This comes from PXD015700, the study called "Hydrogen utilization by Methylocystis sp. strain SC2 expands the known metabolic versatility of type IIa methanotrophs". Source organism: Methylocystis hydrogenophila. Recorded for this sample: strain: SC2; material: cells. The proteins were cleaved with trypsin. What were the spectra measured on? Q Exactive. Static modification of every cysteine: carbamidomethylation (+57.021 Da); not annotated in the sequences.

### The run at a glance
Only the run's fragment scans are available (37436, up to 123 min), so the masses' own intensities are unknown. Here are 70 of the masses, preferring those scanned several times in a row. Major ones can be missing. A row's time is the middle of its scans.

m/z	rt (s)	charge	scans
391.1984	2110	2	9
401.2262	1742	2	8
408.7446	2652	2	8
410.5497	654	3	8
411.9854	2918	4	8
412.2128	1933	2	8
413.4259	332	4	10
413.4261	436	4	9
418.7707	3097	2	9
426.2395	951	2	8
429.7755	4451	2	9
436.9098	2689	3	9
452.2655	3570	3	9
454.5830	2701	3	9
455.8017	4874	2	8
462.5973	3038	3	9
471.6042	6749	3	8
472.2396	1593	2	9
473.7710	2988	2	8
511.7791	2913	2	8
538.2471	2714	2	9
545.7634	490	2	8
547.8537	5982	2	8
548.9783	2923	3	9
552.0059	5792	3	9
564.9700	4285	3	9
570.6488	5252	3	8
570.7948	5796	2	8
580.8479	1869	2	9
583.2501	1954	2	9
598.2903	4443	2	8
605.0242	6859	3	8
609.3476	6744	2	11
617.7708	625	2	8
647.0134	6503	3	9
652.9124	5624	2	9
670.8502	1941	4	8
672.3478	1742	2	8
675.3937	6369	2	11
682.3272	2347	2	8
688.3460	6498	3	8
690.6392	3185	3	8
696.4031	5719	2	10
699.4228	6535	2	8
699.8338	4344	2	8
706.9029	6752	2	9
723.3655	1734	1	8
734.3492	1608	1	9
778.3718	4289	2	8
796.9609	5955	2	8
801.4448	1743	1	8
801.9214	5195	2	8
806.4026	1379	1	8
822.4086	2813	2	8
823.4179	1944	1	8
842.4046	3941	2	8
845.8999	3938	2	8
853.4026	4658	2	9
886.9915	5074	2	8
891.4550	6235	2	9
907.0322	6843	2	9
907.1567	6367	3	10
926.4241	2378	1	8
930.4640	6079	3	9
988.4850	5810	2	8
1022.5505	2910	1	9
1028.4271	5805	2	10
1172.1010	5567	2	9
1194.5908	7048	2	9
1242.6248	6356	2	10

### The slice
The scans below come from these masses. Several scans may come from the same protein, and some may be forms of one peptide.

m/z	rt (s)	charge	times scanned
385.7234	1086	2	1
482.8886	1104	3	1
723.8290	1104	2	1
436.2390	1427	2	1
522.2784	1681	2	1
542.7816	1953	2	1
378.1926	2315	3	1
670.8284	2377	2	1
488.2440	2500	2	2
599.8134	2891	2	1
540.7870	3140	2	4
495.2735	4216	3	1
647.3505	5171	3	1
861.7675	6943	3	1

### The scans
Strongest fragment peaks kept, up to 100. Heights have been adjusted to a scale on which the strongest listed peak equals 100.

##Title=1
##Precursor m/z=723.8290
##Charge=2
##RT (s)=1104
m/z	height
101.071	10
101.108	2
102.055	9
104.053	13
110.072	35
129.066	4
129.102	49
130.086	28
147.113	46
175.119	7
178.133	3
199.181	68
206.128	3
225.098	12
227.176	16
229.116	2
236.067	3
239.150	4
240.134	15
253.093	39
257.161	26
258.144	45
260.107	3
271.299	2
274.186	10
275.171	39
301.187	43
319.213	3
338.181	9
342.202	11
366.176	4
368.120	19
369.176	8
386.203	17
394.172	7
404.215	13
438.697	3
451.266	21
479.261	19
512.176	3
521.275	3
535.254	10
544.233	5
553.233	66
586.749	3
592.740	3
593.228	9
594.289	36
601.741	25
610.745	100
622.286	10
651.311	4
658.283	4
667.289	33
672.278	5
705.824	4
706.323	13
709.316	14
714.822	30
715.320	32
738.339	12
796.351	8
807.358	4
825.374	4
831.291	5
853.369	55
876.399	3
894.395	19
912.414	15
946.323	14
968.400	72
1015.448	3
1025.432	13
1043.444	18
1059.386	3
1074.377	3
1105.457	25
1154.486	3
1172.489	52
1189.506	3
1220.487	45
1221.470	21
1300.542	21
Peak assignments: y1+ 147.113 | y2+ 275.171 | y3+ 404.215 | y4+ 535.254 | y5+ 622.286 | y6+ 709.316 | y7+ 796.351 | y8+ 853.369 | y9+ 968.400 | y10+ 1105.457 | y10++ 553.233 | y11+ 1220.487 | y11++ 610.745 | y12++ 667.289 | b2+ 227.176 | b3+ 342.202 | b4+ 479.261 | b5+ 594.289 | b6+ 651.311 | b7+ 738.339 | b8+ 825.374 | b9+ 912.414 | b10+ 1043.444 | b11+ 1172.489 | b11++ 586.749 | b12+ 1300.542 | y1-H2O+ 129.102 | y1-NH3+ 130.086 | y2-H2O+ 257.161 | y2-NH3+ 258.144 | y3-H2O+ 386.203 | y10-H2O++ 544.233 | y11-H2O++ 601.741 | y12-H2O++ 658.283 | b8-H2O+ 807.358 | b9-H2O+ 894.395 | b10-H2O+ 1025.432 | b11-H2O+ 1154.486 | a2+ 199.181 | a4+ 451.266 | a10+ 1015.448 | parent-H2O++ 714.822 | parent-NH3++ 715.320 | internal-DH-CO 225.098 | internal-ID 229.116 | internal-DH 253.093 | internal-IDH 366.176 | internal-DHD 368.120 | Q immonium 101.071 | K immonium 101.108 | E immonium 102.055 | M immonium 104.053 | H immonium 110.072
Interpretation: LIDHDGSSSMEQK
P(correct): 99%
Also possible: none

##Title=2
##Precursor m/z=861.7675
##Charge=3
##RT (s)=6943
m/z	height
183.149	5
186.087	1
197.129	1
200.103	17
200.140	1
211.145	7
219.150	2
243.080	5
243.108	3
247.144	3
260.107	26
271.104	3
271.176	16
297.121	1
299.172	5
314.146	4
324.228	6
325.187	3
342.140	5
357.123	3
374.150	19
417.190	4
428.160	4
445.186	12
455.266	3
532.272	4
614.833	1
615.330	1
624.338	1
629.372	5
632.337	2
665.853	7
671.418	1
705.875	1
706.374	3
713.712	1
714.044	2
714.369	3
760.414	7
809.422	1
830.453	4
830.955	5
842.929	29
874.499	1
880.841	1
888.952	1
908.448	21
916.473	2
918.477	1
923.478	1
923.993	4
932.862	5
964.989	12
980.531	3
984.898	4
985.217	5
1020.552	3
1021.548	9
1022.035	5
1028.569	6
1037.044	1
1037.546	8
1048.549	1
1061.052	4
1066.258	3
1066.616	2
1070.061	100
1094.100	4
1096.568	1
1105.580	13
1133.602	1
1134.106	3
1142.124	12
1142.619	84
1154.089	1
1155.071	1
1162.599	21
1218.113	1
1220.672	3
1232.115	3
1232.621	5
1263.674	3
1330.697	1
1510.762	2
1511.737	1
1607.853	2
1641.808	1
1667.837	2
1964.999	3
Peak assignments: y4+ 532.272 | y10++ 615.330 | y11+ 1330.697 | y11++ 665.853 | y15++ 842.929 | y16++ 908.448 | y17++ 964.989 | y19++ 1070.061 | y20++ 1105.580 | y21++ 1162.599 | b2+ 260.107 | b3+ 374.150 | b4+ 445.186 | y19-H2O++ 1061.052 | y20-H2O++ 1096.568 | y21-NH3++ 1154.089 | y22-NH3++ 1218.113 | b2-NH3+ 243.080 | b3-NH3+ 357.123 | b4-NH3+ 428.160 | a4+ 417.190 | internal-PL-CO 183.149 | internal-NA 186.087 | internal-PL 211.145 | internal-QN 243.108 | internal-QNA 314.146 | internal-PLL 324.228 | internal-PLLM 455.266
Interpretation: MQNAPLLMPAADTLAELRDEIDR
P(correct): 99%
Also possible: none
Probable second peptide in the scan: AAGVPINLADRPALSDFIMGAIVNR/3 at m/z 861.14, with b3+ 200.103 | b4+ 299.172 | y6+ 629.372 | y7+ 760.414

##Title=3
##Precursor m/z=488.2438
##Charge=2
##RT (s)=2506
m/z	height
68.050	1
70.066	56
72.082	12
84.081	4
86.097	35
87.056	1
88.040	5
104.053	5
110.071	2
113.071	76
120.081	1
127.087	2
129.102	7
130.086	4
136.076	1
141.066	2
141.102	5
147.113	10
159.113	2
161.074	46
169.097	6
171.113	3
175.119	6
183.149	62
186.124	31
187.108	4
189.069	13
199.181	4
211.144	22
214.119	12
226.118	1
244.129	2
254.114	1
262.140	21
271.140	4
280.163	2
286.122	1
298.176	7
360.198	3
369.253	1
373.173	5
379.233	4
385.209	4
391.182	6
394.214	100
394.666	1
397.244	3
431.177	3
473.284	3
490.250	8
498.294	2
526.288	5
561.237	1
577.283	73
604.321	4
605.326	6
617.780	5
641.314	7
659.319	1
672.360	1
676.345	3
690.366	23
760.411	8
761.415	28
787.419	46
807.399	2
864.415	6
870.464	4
Peak assignments: y1+ 147.113 | y2+ 262.140 | y3+ 391.182 | y4+ 490.250 | y5+ 577.283 | y6+ 690.366 | y7+ 787.419 | y7++ 394.214 | b2+ 189.069 | b3+ 286.122 | y1-H2O+ 129.102 | y1-NH3+ 130.086 | y2-H2O+ 244.129 | y3-H2O+ 373.173 | y6-H2O+ 672.360 | y7-H2O++ 385.209 | a2+ 161.074 | internal-SV-CO 159.113 | internal-SV-H2O 169.097 | internal-PI-CO 183.149 | internal-SV 187.108 | internal-PI 211.144 | internal-PIS-H2O 280.163 | internal-PIS 298.176 | internal-PISV 397.244 | internal-SVED 431.177 | internal-PISVE 526.288 | internal-PISVED 641.314 | P immonium 70.066 | V immonium 72.082 | K-NH3 immonium 84.081 | L/I immonium 86.097 | D immonium 88.040 | M immonium 104.053
Interpretation: GMPISVEDK
P(correct): 99%
Also possible: none

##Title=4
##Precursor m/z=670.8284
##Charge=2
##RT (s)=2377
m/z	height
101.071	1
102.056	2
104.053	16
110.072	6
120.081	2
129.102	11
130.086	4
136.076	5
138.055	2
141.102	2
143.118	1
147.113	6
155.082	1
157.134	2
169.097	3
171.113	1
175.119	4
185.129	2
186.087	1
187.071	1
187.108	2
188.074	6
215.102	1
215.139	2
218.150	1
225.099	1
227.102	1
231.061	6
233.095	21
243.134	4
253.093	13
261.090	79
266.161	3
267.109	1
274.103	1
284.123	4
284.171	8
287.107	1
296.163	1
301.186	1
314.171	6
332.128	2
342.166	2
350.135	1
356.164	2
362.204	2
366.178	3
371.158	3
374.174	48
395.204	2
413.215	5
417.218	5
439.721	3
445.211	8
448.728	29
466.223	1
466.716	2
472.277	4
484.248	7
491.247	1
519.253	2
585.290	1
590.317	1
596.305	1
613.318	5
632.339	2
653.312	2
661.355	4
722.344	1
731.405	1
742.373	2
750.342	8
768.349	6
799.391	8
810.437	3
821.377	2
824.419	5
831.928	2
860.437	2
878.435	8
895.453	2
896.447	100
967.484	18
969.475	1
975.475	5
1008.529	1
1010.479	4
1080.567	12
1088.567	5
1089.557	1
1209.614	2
Peak assignments: y1+ 147.113 | y2+ 284.171 | y3+ 413.215 | y6+ 742.373 | y7+ 799.391 | y8+ 896.447 | y8++ 448.728 | y9+ 967.484 | y9++ 484.248 | y10+ 1080.567 | y11+ 1209.614 | b2+ 261.090 | b3+ 374.174 | b4+ 445.211 | y1-H2O+ 129.102 | y1-NH3+ 130.086 | y2-H2O+ 266.161 | y3-H2O+ 395.204 | y5-NH3+ 596.305 | y8-H2O+ 878.435 | y8-H2O++ 439.721 | b3-H2O+ 356.164 | a2+ 233.095 | a4+ 417.218 | internal-AP-CO 141.102 | internal-PG 155.082 | internal-LA-CO 157.134 | internal-AP 169.097 | internal-LA 185.129 | internal-GE 187.071 | internal-EL-CO 215.139 | internal-EL 243.134 | internal-EH 267.109 | internal-GES 274.103 | internal-PGE 284.123 | internal-ELA-H2O 296.163 | internal-ELA 314.171 | internal-PGES 371.158 | E immonium 102.056 | M immonium 104.053 | H immonium 110.072
Interpretation: MELAPGESIEHK
P(correct): 99%
Also possible: none

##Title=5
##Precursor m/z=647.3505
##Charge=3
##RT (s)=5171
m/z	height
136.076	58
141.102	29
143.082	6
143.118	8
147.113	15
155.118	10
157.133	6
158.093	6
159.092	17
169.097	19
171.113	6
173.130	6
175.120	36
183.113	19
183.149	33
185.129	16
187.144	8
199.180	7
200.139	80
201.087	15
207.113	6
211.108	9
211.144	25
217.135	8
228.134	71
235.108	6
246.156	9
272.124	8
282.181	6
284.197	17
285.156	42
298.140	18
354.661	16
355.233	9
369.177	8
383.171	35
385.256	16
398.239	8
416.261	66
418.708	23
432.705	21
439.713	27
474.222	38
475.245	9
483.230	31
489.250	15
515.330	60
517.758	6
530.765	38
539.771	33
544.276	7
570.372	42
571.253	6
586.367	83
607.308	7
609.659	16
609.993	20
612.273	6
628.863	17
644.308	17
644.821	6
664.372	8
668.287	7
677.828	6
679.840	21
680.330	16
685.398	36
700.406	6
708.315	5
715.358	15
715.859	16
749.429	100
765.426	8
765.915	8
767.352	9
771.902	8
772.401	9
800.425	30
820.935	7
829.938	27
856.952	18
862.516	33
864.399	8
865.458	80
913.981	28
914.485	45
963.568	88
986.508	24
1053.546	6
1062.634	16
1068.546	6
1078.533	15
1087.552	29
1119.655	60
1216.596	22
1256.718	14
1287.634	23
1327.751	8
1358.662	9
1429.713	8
Peak assignments: none
Interpretation: unassigned

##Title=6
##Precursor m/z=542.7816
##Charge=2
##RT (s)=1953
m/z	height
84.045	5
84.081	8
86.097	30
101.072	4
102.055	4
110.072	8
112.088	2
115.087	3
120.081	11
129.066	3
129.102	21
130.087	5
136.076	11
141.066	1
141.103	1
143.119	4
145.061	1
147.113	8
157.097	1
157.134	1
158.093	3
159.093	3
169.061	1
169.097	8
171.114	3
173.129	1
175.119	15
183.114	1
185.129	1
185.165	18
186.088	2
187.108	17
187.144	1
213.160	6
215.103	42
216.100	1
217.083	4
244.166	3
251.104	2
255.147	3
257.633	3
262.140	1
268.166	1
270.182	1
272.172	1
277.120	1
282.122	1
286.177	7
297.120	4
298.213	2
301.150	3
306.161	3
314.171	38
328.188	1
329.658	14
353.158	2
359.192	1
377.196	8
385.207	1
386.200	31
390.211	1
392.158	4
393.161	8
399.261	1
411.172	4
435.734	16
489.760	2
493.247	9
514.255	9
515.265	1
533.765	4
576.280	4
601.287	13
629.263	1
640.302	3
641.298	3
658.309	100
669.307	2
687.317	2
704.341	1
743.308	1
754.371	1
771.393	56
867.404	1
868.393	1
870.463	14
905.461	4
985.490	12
Peak assignments: y1+ 175.119 | y2+ 306.161 | y3+ 377.196 | y4+ 514.255 | y5+ 601.287 | y5++ 301.150 | y6+ 658.309 | y6++ 329.658 | y7+ 771.393 | y7++ 386.200 | y8+ 870.463 | y8++ 435.734 | y9+ 985.490 | y9++ 493.247 | b2+ 215.103 | b3+ 314.171 | y1-NH3+ 158.093 | y6-H2O+ 640.302 | y7-NH3+ 754.371 | a2+ 187.108 | a3+ 286.177 | internal-IG-CO 143.119 | internal-GS 145.061 | internal-IG 171.114 | internal-VI-CO 185.165 | internal-VI 213.160 | internal-VIG 270.182 | internal-GSH 282.122 | internal-DVI 328.188 | internal-GSHA 353.158 | internal-DVIG 385.207 | L/I immonium 86.097 | H immonium 110.072 | R-NH3 immonium 112.088
Interpretation: VDVIGSHAMR
P(correct): 99%
Also possible: none

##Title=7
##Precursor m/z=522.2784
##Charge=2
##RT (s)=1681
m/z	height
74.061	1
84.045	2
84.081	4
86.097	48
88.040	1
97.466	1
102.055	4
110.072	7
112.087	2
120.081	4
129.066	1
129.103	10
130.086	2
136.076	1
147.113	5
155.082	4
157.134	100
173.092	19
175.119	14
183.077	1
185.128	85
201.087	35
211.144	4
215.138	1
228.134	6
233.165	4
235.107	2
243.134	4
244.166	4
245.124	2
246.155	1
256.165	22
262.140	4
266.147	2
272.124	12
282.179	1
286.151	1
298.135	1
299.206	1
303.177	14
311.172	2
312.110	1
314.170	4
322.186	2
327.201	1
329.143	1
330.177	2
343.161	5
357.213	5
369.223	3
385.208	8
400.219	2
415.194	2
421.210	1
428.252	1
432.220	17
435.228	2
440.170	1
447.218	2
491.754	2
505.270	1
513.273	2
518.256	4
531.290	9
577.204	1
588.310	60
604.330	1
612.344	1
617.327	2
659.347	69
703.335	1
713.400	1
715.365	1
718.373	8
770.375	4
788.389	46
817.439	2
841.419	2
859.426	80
Peak assignments: y1+ 175.119 | y2+ 246.155 | y3+ 303.177 | y4+ 432.220 | y5+ 531.290 | y5++ 266.147 | y6+ 588.310 | y7+ 659.347 | y7++ 330.177 | y8+ 788.389 | y9+ 859.426 | b2+ 185.128 | b3+ 256.165 | b4+ 385.208 | y3-NH3+ 286.151 | y4-NH3+ 415.194 | y8-H2O+ 770.375 | y9-H2O+ 841.419 | y9-H2O++ 421.210 | a2+ 157.134 | a4+ 357.213 | internal-AG 129.066 | internal-AE-CO 173.092 | internal-AE-H2O 183.077 | internal-AE 201.087 | internal-AGV 228.134 | internal-AEA 272.124 | internal-LAE 314.170 | internal-AEAG 329.143 | internal-GVEG 343.161 | E-H2O immonium 84.045 | L/I immonium 86.097 | E immonium 102.055 | R-NH3 immonium 112.087
Interpretation: ALAEAGVEGAR
P(correct): 99%
Also possible: none

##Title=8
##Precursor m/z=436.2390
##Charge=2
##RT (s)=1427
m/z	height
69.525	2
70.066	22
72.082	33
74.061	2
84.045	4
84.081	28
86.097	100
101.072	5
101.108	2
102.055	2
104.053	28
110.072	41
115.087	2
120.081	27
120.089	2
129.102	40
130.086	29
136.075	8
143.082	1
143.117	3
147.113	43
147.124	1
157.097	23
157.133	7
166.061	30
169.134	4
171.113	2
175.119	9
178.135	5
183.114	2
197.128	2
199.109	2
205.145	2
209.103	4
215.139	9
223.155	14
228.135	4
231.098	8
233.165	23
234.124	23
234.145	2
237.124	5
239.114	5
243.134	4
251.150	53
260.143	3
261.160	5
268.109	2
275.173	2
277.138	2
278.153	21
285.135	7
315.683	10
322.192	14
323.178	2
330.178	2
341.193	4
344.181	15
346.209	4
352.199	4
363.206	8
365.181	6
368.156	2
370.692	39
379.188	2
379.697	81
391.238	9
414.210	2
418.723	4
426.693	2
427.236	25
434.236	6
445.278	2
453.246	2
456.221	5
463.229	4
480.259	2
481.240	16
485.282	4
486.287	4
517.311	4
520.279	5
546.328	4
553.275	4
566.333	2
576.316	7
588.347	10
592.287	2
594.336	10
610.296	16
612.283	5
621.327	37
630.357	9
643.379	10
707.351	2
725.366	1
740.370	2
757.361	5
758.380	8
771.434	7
Peak assignments: y1+ 147.113 | y2+ 278.153 | y3+ 391.238 | y4+ 520.279 | y5+ 621.327 | y6+ 758.380 | y6++ 379.697 | b2+ 251.150 | b3+ 352.199 | b4+ 481.240 | b6+ 725.366 | y1-H2O+ 129.102 | y1-NH3+ 130.086 | y2-H2O+ 260.143 | y6-H2O+ 740.370 | y6-H2O++ 370.692 | b4-H2O+ 463.229 | b5-H2O+ 576.316 | b6-H2O+ 707.351 | a2+ 223.155 | a4+ 453.246 | parent-H2O++ 427.236 | internal-EI-CO 215.139 | internal-TE 231.098 | internal-HT 239.114 | internal-EI 243.134 | internal-TEI 344.181 | internal-HTE 368.156 | T immonium 74.061 | E-H2O immonium 84.045 | K-NH3 immonium 84.081 | L/I immonium 86.097 | K immonium 101.108 | E immonium 102.055 | M immonium 104.053 | H immonium 110.072
Interpretation: LHTEIMK
P(correct): 99%
Also possible: none

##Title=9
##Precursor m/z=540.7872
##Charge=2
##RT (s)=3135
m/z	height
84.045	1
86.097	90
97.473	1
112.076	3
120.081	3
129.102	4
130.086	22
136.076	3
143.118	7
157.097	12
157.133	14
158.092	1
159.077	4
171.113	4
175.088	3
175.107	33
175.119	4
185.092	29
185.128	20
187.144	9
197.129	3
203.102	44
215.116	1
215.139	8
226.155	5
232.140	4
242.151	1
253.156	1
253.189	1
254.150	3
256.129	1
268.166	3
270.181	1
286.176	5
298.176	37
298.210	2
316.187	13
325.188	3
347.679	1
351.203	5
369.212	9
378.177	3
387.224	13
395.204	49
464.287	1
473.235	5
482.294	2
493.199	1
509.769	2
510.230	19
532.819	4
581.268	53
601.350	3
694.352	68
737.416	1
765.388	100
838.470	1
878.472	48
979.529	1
Peak assignments: y1+ 175.119 | y2+ 232.140 | y3+ 395.204 | y4+ 510.230 | y5+ 581.268 | y6+ 694.352 | y6++ 347.679 | y7+ 765.388 | y8+ 878.472 | y9+ 979.529 | b2+ 203.102 | b3+ 316.187 | b4+ 387.224 | y1-NH3+ 158.092 | y2-NH3+ 215.116 | y3-NH3+ 378.177 | y4-NH3+ 493.199 | b2-H2O+ 185.092 | b3-H2O+ 298.176 | b4-H2O+ 369.212 | b5-H2O+ 482.294 | a2+ 175.107 | internal-IA-CO 157.133 | internal-IA 185.128 | internal-TI-CO 187.144 | internal-TI-H2O 197.129 | internal-TI 215.139 | internal-TIA-H2O 268.166 | internal-TIA 286.176 | internal-IAL 298.210 | L/I immonium 86.097 | Y immonium 136.076
Interpretation: TTIALADYGR
P(correct): 99%
Also possible: none

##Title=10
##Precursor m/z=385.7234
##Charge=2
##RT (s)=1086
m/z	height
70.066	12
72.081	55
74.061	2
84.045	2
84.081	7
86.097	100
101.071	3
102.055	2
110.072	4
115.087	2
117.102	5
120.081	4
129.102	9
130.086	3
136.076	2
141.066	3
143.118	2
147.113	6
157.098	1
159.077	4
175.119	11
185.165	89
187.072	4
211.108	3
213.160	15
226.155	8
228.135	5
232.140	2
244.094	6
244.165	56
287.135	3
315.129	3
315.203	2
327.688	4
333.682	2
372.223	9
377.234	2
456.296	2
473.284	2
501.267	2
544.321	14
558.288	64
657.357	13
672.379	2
Peak assignments: y1+ 147.113 | y2+ 244.165 | y3+ 315.203 | y4+ 372.223 | y5+ 501.267 | y6+ 558.288 | y7+ 657.357 | b2+ 213.160 | y1-H2O+ 129.102 | y1-NH3+ 130.086 | y2-H2O+ 226.155 | a2+ 185.165 | internal-VG 157.098 | internal-GE-CO 159.077 | internal-GE 187.072 | internal-GEG 244.094 | internal-GEGA 315.129 | P immonium 70.066 | V immonium 72.081 | E-H2O immonium 84.045 | K-NH3 immonium 84.081 | L/I immonium 86.097 | E immonium 102.055
Interpretation: LVGEGAPK
P(correct): 99%
Also possible: none

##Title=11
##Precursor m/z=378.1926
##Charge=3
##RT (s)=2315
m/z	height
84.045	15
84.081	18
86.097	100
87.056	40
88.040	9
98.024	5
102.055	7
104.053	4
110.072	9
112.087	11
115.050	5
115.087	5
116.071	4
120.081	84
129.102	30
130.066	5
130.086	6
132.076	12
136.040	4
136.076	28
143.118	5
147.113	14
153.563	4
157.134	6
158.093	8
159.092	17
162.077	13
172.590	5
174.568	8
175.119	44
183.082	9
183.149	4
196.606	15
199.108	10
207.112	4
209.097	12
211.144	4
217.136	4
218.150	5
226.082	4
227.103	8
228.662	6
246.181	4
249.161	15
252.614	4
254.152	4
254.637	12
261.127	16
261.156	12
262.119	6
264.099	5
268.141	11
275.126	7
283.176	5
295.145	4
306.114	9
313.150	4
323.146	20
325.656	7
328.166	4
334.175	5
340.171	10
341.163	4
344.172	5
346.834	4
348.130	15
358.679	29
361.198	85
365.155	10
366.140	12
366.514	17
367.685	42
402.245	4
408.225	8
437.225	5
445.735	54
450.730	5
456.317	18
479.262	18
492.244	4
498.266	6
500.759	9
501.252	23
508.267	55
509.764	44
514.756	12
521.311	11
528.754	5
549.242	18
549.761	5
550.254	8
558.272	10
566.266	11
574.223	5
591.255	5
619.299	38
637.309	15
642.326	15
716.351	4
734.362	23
Peak assignments: y1+ 175.119 | y2+ 361.198 | y3+ 508.267 | y3++ 254.637 | y4+ 637.309 | y5+ 734.362 | y5++ 367.685 | y6++ 445.735 | y7++ 509.764 | y1-NH3+ 158.093 | y2-NH3+ 344.172 | y2-NH3++ 172.590 | y4-H2O+ 619.299 | y5-H2O+ 716.351 | y5-H2O++ 358.679 | y6-NH3++ 437.225 | y7-H2O++ 500.759 | y7-NH3++ 501.252 | b2-NH3+ 226.082 | a1+ 87.056 | internal-PE-CO 199.108 | internal-PE 227.103 | E-H2O immonium 84.045 | E immonium 102.055 | R-NH3 immonium 112.087 | F immonium 120.081 | W immonium 159.092
Interpretation: NQRPEFWR
P(correct): 99%
Also possible: none

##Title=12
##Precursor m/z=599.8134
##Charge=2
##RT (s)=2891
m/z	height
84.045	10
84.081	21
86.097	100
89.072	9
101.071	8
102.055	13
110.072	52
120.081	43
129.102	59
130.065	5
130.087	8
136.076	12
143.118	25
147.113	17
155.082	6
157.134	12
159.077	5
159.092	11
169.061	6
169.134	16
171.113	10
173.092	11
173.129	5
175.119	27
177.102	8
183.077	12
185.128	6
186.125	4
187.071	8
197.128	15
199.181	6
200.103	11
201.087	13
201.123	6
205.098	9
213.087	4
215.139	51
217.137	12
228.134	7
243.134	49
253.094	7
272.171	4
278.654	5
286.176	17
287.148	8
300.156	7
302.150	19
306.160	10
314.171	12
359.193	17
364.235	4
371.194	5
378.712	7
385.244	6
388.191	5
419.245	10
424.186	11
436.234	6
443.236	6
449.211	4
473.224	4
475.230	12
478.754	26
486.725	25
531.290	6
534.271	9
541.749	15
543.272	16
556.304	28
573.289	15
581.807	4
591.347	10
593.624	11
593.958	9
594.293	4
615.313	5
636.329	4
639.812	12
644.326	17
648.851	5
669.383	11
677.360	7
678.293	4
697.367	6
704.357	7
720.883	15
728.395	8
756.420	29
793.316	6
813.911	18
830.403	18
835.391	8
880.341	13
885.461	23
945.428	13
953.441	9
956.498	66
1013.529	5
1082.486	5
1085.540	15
Peak assignments: y1+ 175.119 | y2+ 306.160 | y3+ 419.245 | y4+ 556.304 | y5+ 669.383 | y6+ 756.420 | y6++ 378.712 | y7+ 885.461 | y7++ 443.236 | y8+ 956.498 | y8++ 478.754 | y9+ 1085.540 | y9++ 543.272 | b2+ 243.134 | b3+ 314.171 | y9-H2O++ 534.271 | a2+ 215.139 | a3+ 286.176 | internal-EA-CO 173.092 | internal-SI-CO 173.129 | internal-EA-H2O 183.077 | internal-EA 201.087 | internal-SI 201.123 | internal-IHI 364.235 | E-H2O immonium 84.045 | L/I immonium 86.097 | E immonium 102.055 | H immonium 110.072
Interpretation: LEAESIHIMR
P(correct): 99%
Also possible: none

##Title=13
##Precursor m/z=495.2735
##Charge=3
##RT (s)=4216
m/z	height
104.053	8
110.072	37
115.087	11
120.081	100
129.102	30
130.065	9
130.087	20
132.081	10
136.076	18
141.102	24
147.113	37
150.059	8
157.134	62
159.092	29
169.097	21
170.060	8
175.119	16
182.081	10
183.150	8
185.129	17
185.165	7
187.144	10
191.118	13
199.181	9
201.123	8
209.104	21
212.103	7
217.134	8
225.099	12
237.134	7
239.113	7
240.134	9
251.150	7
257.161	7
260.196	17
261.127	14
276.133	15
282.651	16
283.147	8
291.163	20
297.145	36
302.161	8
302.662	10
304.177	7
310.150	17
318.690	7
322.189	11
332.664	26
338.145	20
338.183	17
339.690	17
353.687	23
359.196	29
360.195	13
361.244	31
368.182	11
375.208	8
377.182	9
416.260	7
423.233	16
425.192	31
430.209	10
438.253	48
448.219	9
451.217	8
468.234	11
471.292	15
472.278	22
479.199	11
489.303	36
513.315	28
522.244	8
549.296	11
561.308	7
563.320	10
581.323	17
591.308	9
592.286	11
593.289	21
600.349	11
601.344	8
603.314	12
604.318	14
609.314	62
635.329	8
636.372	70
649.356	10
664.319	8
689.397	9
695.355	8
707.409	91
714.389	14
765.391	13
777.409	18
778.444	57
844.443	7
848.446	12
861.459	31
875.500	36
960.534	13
Peak assignments: y1+ 147.113 | y2+ 260.196 | y3+ 361.244 | y4+ 489.303 | y5+ 636.372 | y5++ 318.690 | y6+ 707.409 | y7+ 778.444 | y8+ 875.500 | y8++ 438.253 | b3+ 425.192 | b5+ 609.314 | b6++ 353.687 | b7+ 777.409 | b8+ 848.446 | y1-H2O+ 129.102 | y1-NH3+ 130.087 | y4-H2O+ 471.292 | y4-NH3+ 472.278 | y6-H2O+ 689.397 | b5-H2O+ 591.308 | a5+ 581.323 | internal-PA-CO 141.102 | internal-AL-CO 157.134 | internal-PA 169.097 | internal-AL 185.129 | internal-HA 209.104 | internal-TH 239.113 | internal-PAA 240.134 | internal-FQ 276.133 | internal-THA 310.150 | internal-HAL 322.189 | internal-FQT 377.182 | internal-THAL 423.233 | internal-AFQT 448.219 | H immonium 110.072 | F immonium 120.081 | W immonium 159.092
Interpretation: WTHALPAAFQTLK
P(correct): 99%
Also possible: none

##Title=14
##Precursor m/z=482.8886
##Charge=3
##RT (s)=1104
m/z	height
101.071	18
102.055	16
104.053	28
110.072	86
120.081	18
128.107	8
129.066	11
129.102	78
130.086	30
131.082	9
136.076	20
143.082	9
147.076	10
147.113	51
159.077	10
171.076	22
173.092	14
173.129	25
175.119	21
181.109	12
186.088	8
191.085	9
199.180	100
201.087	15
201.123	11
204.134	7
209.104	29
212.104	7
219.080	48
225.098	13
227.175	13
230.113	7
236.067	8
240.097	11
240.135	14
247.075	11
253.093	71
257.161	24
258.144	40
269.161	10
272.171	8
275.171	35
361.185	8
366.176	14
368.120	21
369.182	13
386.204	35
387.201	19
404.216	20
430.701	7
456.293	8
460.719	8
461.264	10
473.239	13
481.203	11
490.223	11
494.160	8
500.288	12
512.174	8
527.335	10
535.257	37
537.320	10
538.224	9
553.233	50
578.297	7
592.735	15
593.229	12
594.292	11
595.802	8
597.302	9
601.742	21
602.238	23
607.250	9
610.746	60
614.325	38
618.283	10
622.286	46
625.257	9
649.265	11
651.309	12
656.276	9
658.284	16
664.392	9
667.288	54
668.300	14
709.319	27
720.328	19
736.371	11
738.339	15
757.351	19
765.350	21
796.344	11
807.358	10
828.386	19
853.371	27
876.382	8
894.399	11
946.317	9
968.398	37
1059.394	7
Same neutral mass as scan 1, in a different charge state and at about the same time. Recurring here: scan 1's y5+, y6+, y7+, y8+, y9+, y10++, y11++ and y12++.
Peak assignments: y1+ 147.113 | y2+ 275.171 | y3+ 404.216 | y4+ 535.257 | y5+ 622.286 | y6+ 709.319 | y7+ 796.344 | y8+ 853.371 | y9+ 968.398 | y10++ 553.233 | y11++ 610.746 | y12++ 667.288 | b2+ 227.175 | b4++ 240.135 | b5+ 594.292 | b6+ 651.309 | b7+ 738.339 | y1-H2O+ 129.102 | y1-NH3+ 130.086 | y2-H2O+ 257.161 | y2-NH3+ 258.144 | y3-H2O+ 386.204 | y11-H2O++ 601.742 | y11-NH3++ 602.238 | y12-H2O++ 658.284 | b7-H2O+ 720.328 | b8-H2O+ 807.358 | b9-H2O+ 894.399 | a2+ 199.180 | internal-SM-CO 191.085 | internal-SM 219.080 | internal-DH-CO 225.098 | internal-DH 253.093 | internal-IDH 366.176 | internal-DHD 368.120 | internal-IDHD 481.203 | Q immonium 101.071 | E immonium 102.055 | M immonium 104.053 | H immonium 110.072
Interpretation: LIDHDGSSSMEQK
P(correct): 99%
Also possible: none

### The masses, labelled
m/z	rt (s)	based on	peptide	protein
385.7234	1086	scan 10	LVGEGAPK	chorismate mutase (A0A3G8M6H8)
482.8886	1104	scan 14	LIDHDGSSSMEQK	cysD
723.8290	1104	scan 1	LIDHDGSSSMEQK	cysD
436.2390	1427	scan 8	LHTEIMK	cysD
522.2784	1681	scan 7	ALAEAGVEGAR	chorismate mutase (A0A3G8M6H8)
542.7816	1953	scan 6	VDVIGSHAMR	chorismate mutase (A0A3G8M6H8)
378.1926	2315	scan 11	NQRPEFWR	cysD
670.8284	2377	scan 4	MELAPGESIEHK	cysD
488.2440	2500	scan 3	GMPISVEDK	NarK/NasA family nitrate transporter (A0ABX6EJ11)
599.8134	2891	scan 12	LEAESIHIMR	cysD
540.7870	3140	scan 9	TTIALADYGR	NarK/NasA family nitrate transporter (A0ABX6EJ11)
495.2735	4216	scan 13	WTHALPAAFQTLK	chorismate mutase (A0A3G8M6H8)
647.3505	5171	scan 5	not assigned	-
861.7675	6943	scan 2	MQNAPLLMPAADTLAELRDEIDR	chorismate mutase (A0A3G8M6H8)

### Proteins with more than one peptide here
- Scans 1, 4, 8, 11, 12 and 14: 5 peptides of Sulfate adenylyltransferase subunit 2 (cysD, A0ABX6ELT8, Methylocystis rosea). These scans cover residues 15-24, 112-118, 165-172, 234-245 and 287-299 of its 305 residues.
- Scans 2, 6, 7, 10 and 13: 5 peptides of chorismate mutase (EHO51_09325, A0A3G8M6H8, Methylocystis rosea). These scans cover residues 1-23, 163-170, 214-226 and 257-277 of its 292 residues.
- Scans 3 and 9: 2 peptides of NarK/NasA family nitrate transporter (F7D13_10510, A0ABX6EJ11, Methylocystis rosea). These scans cover residues 42-50 and 196-205 of its 420 residues.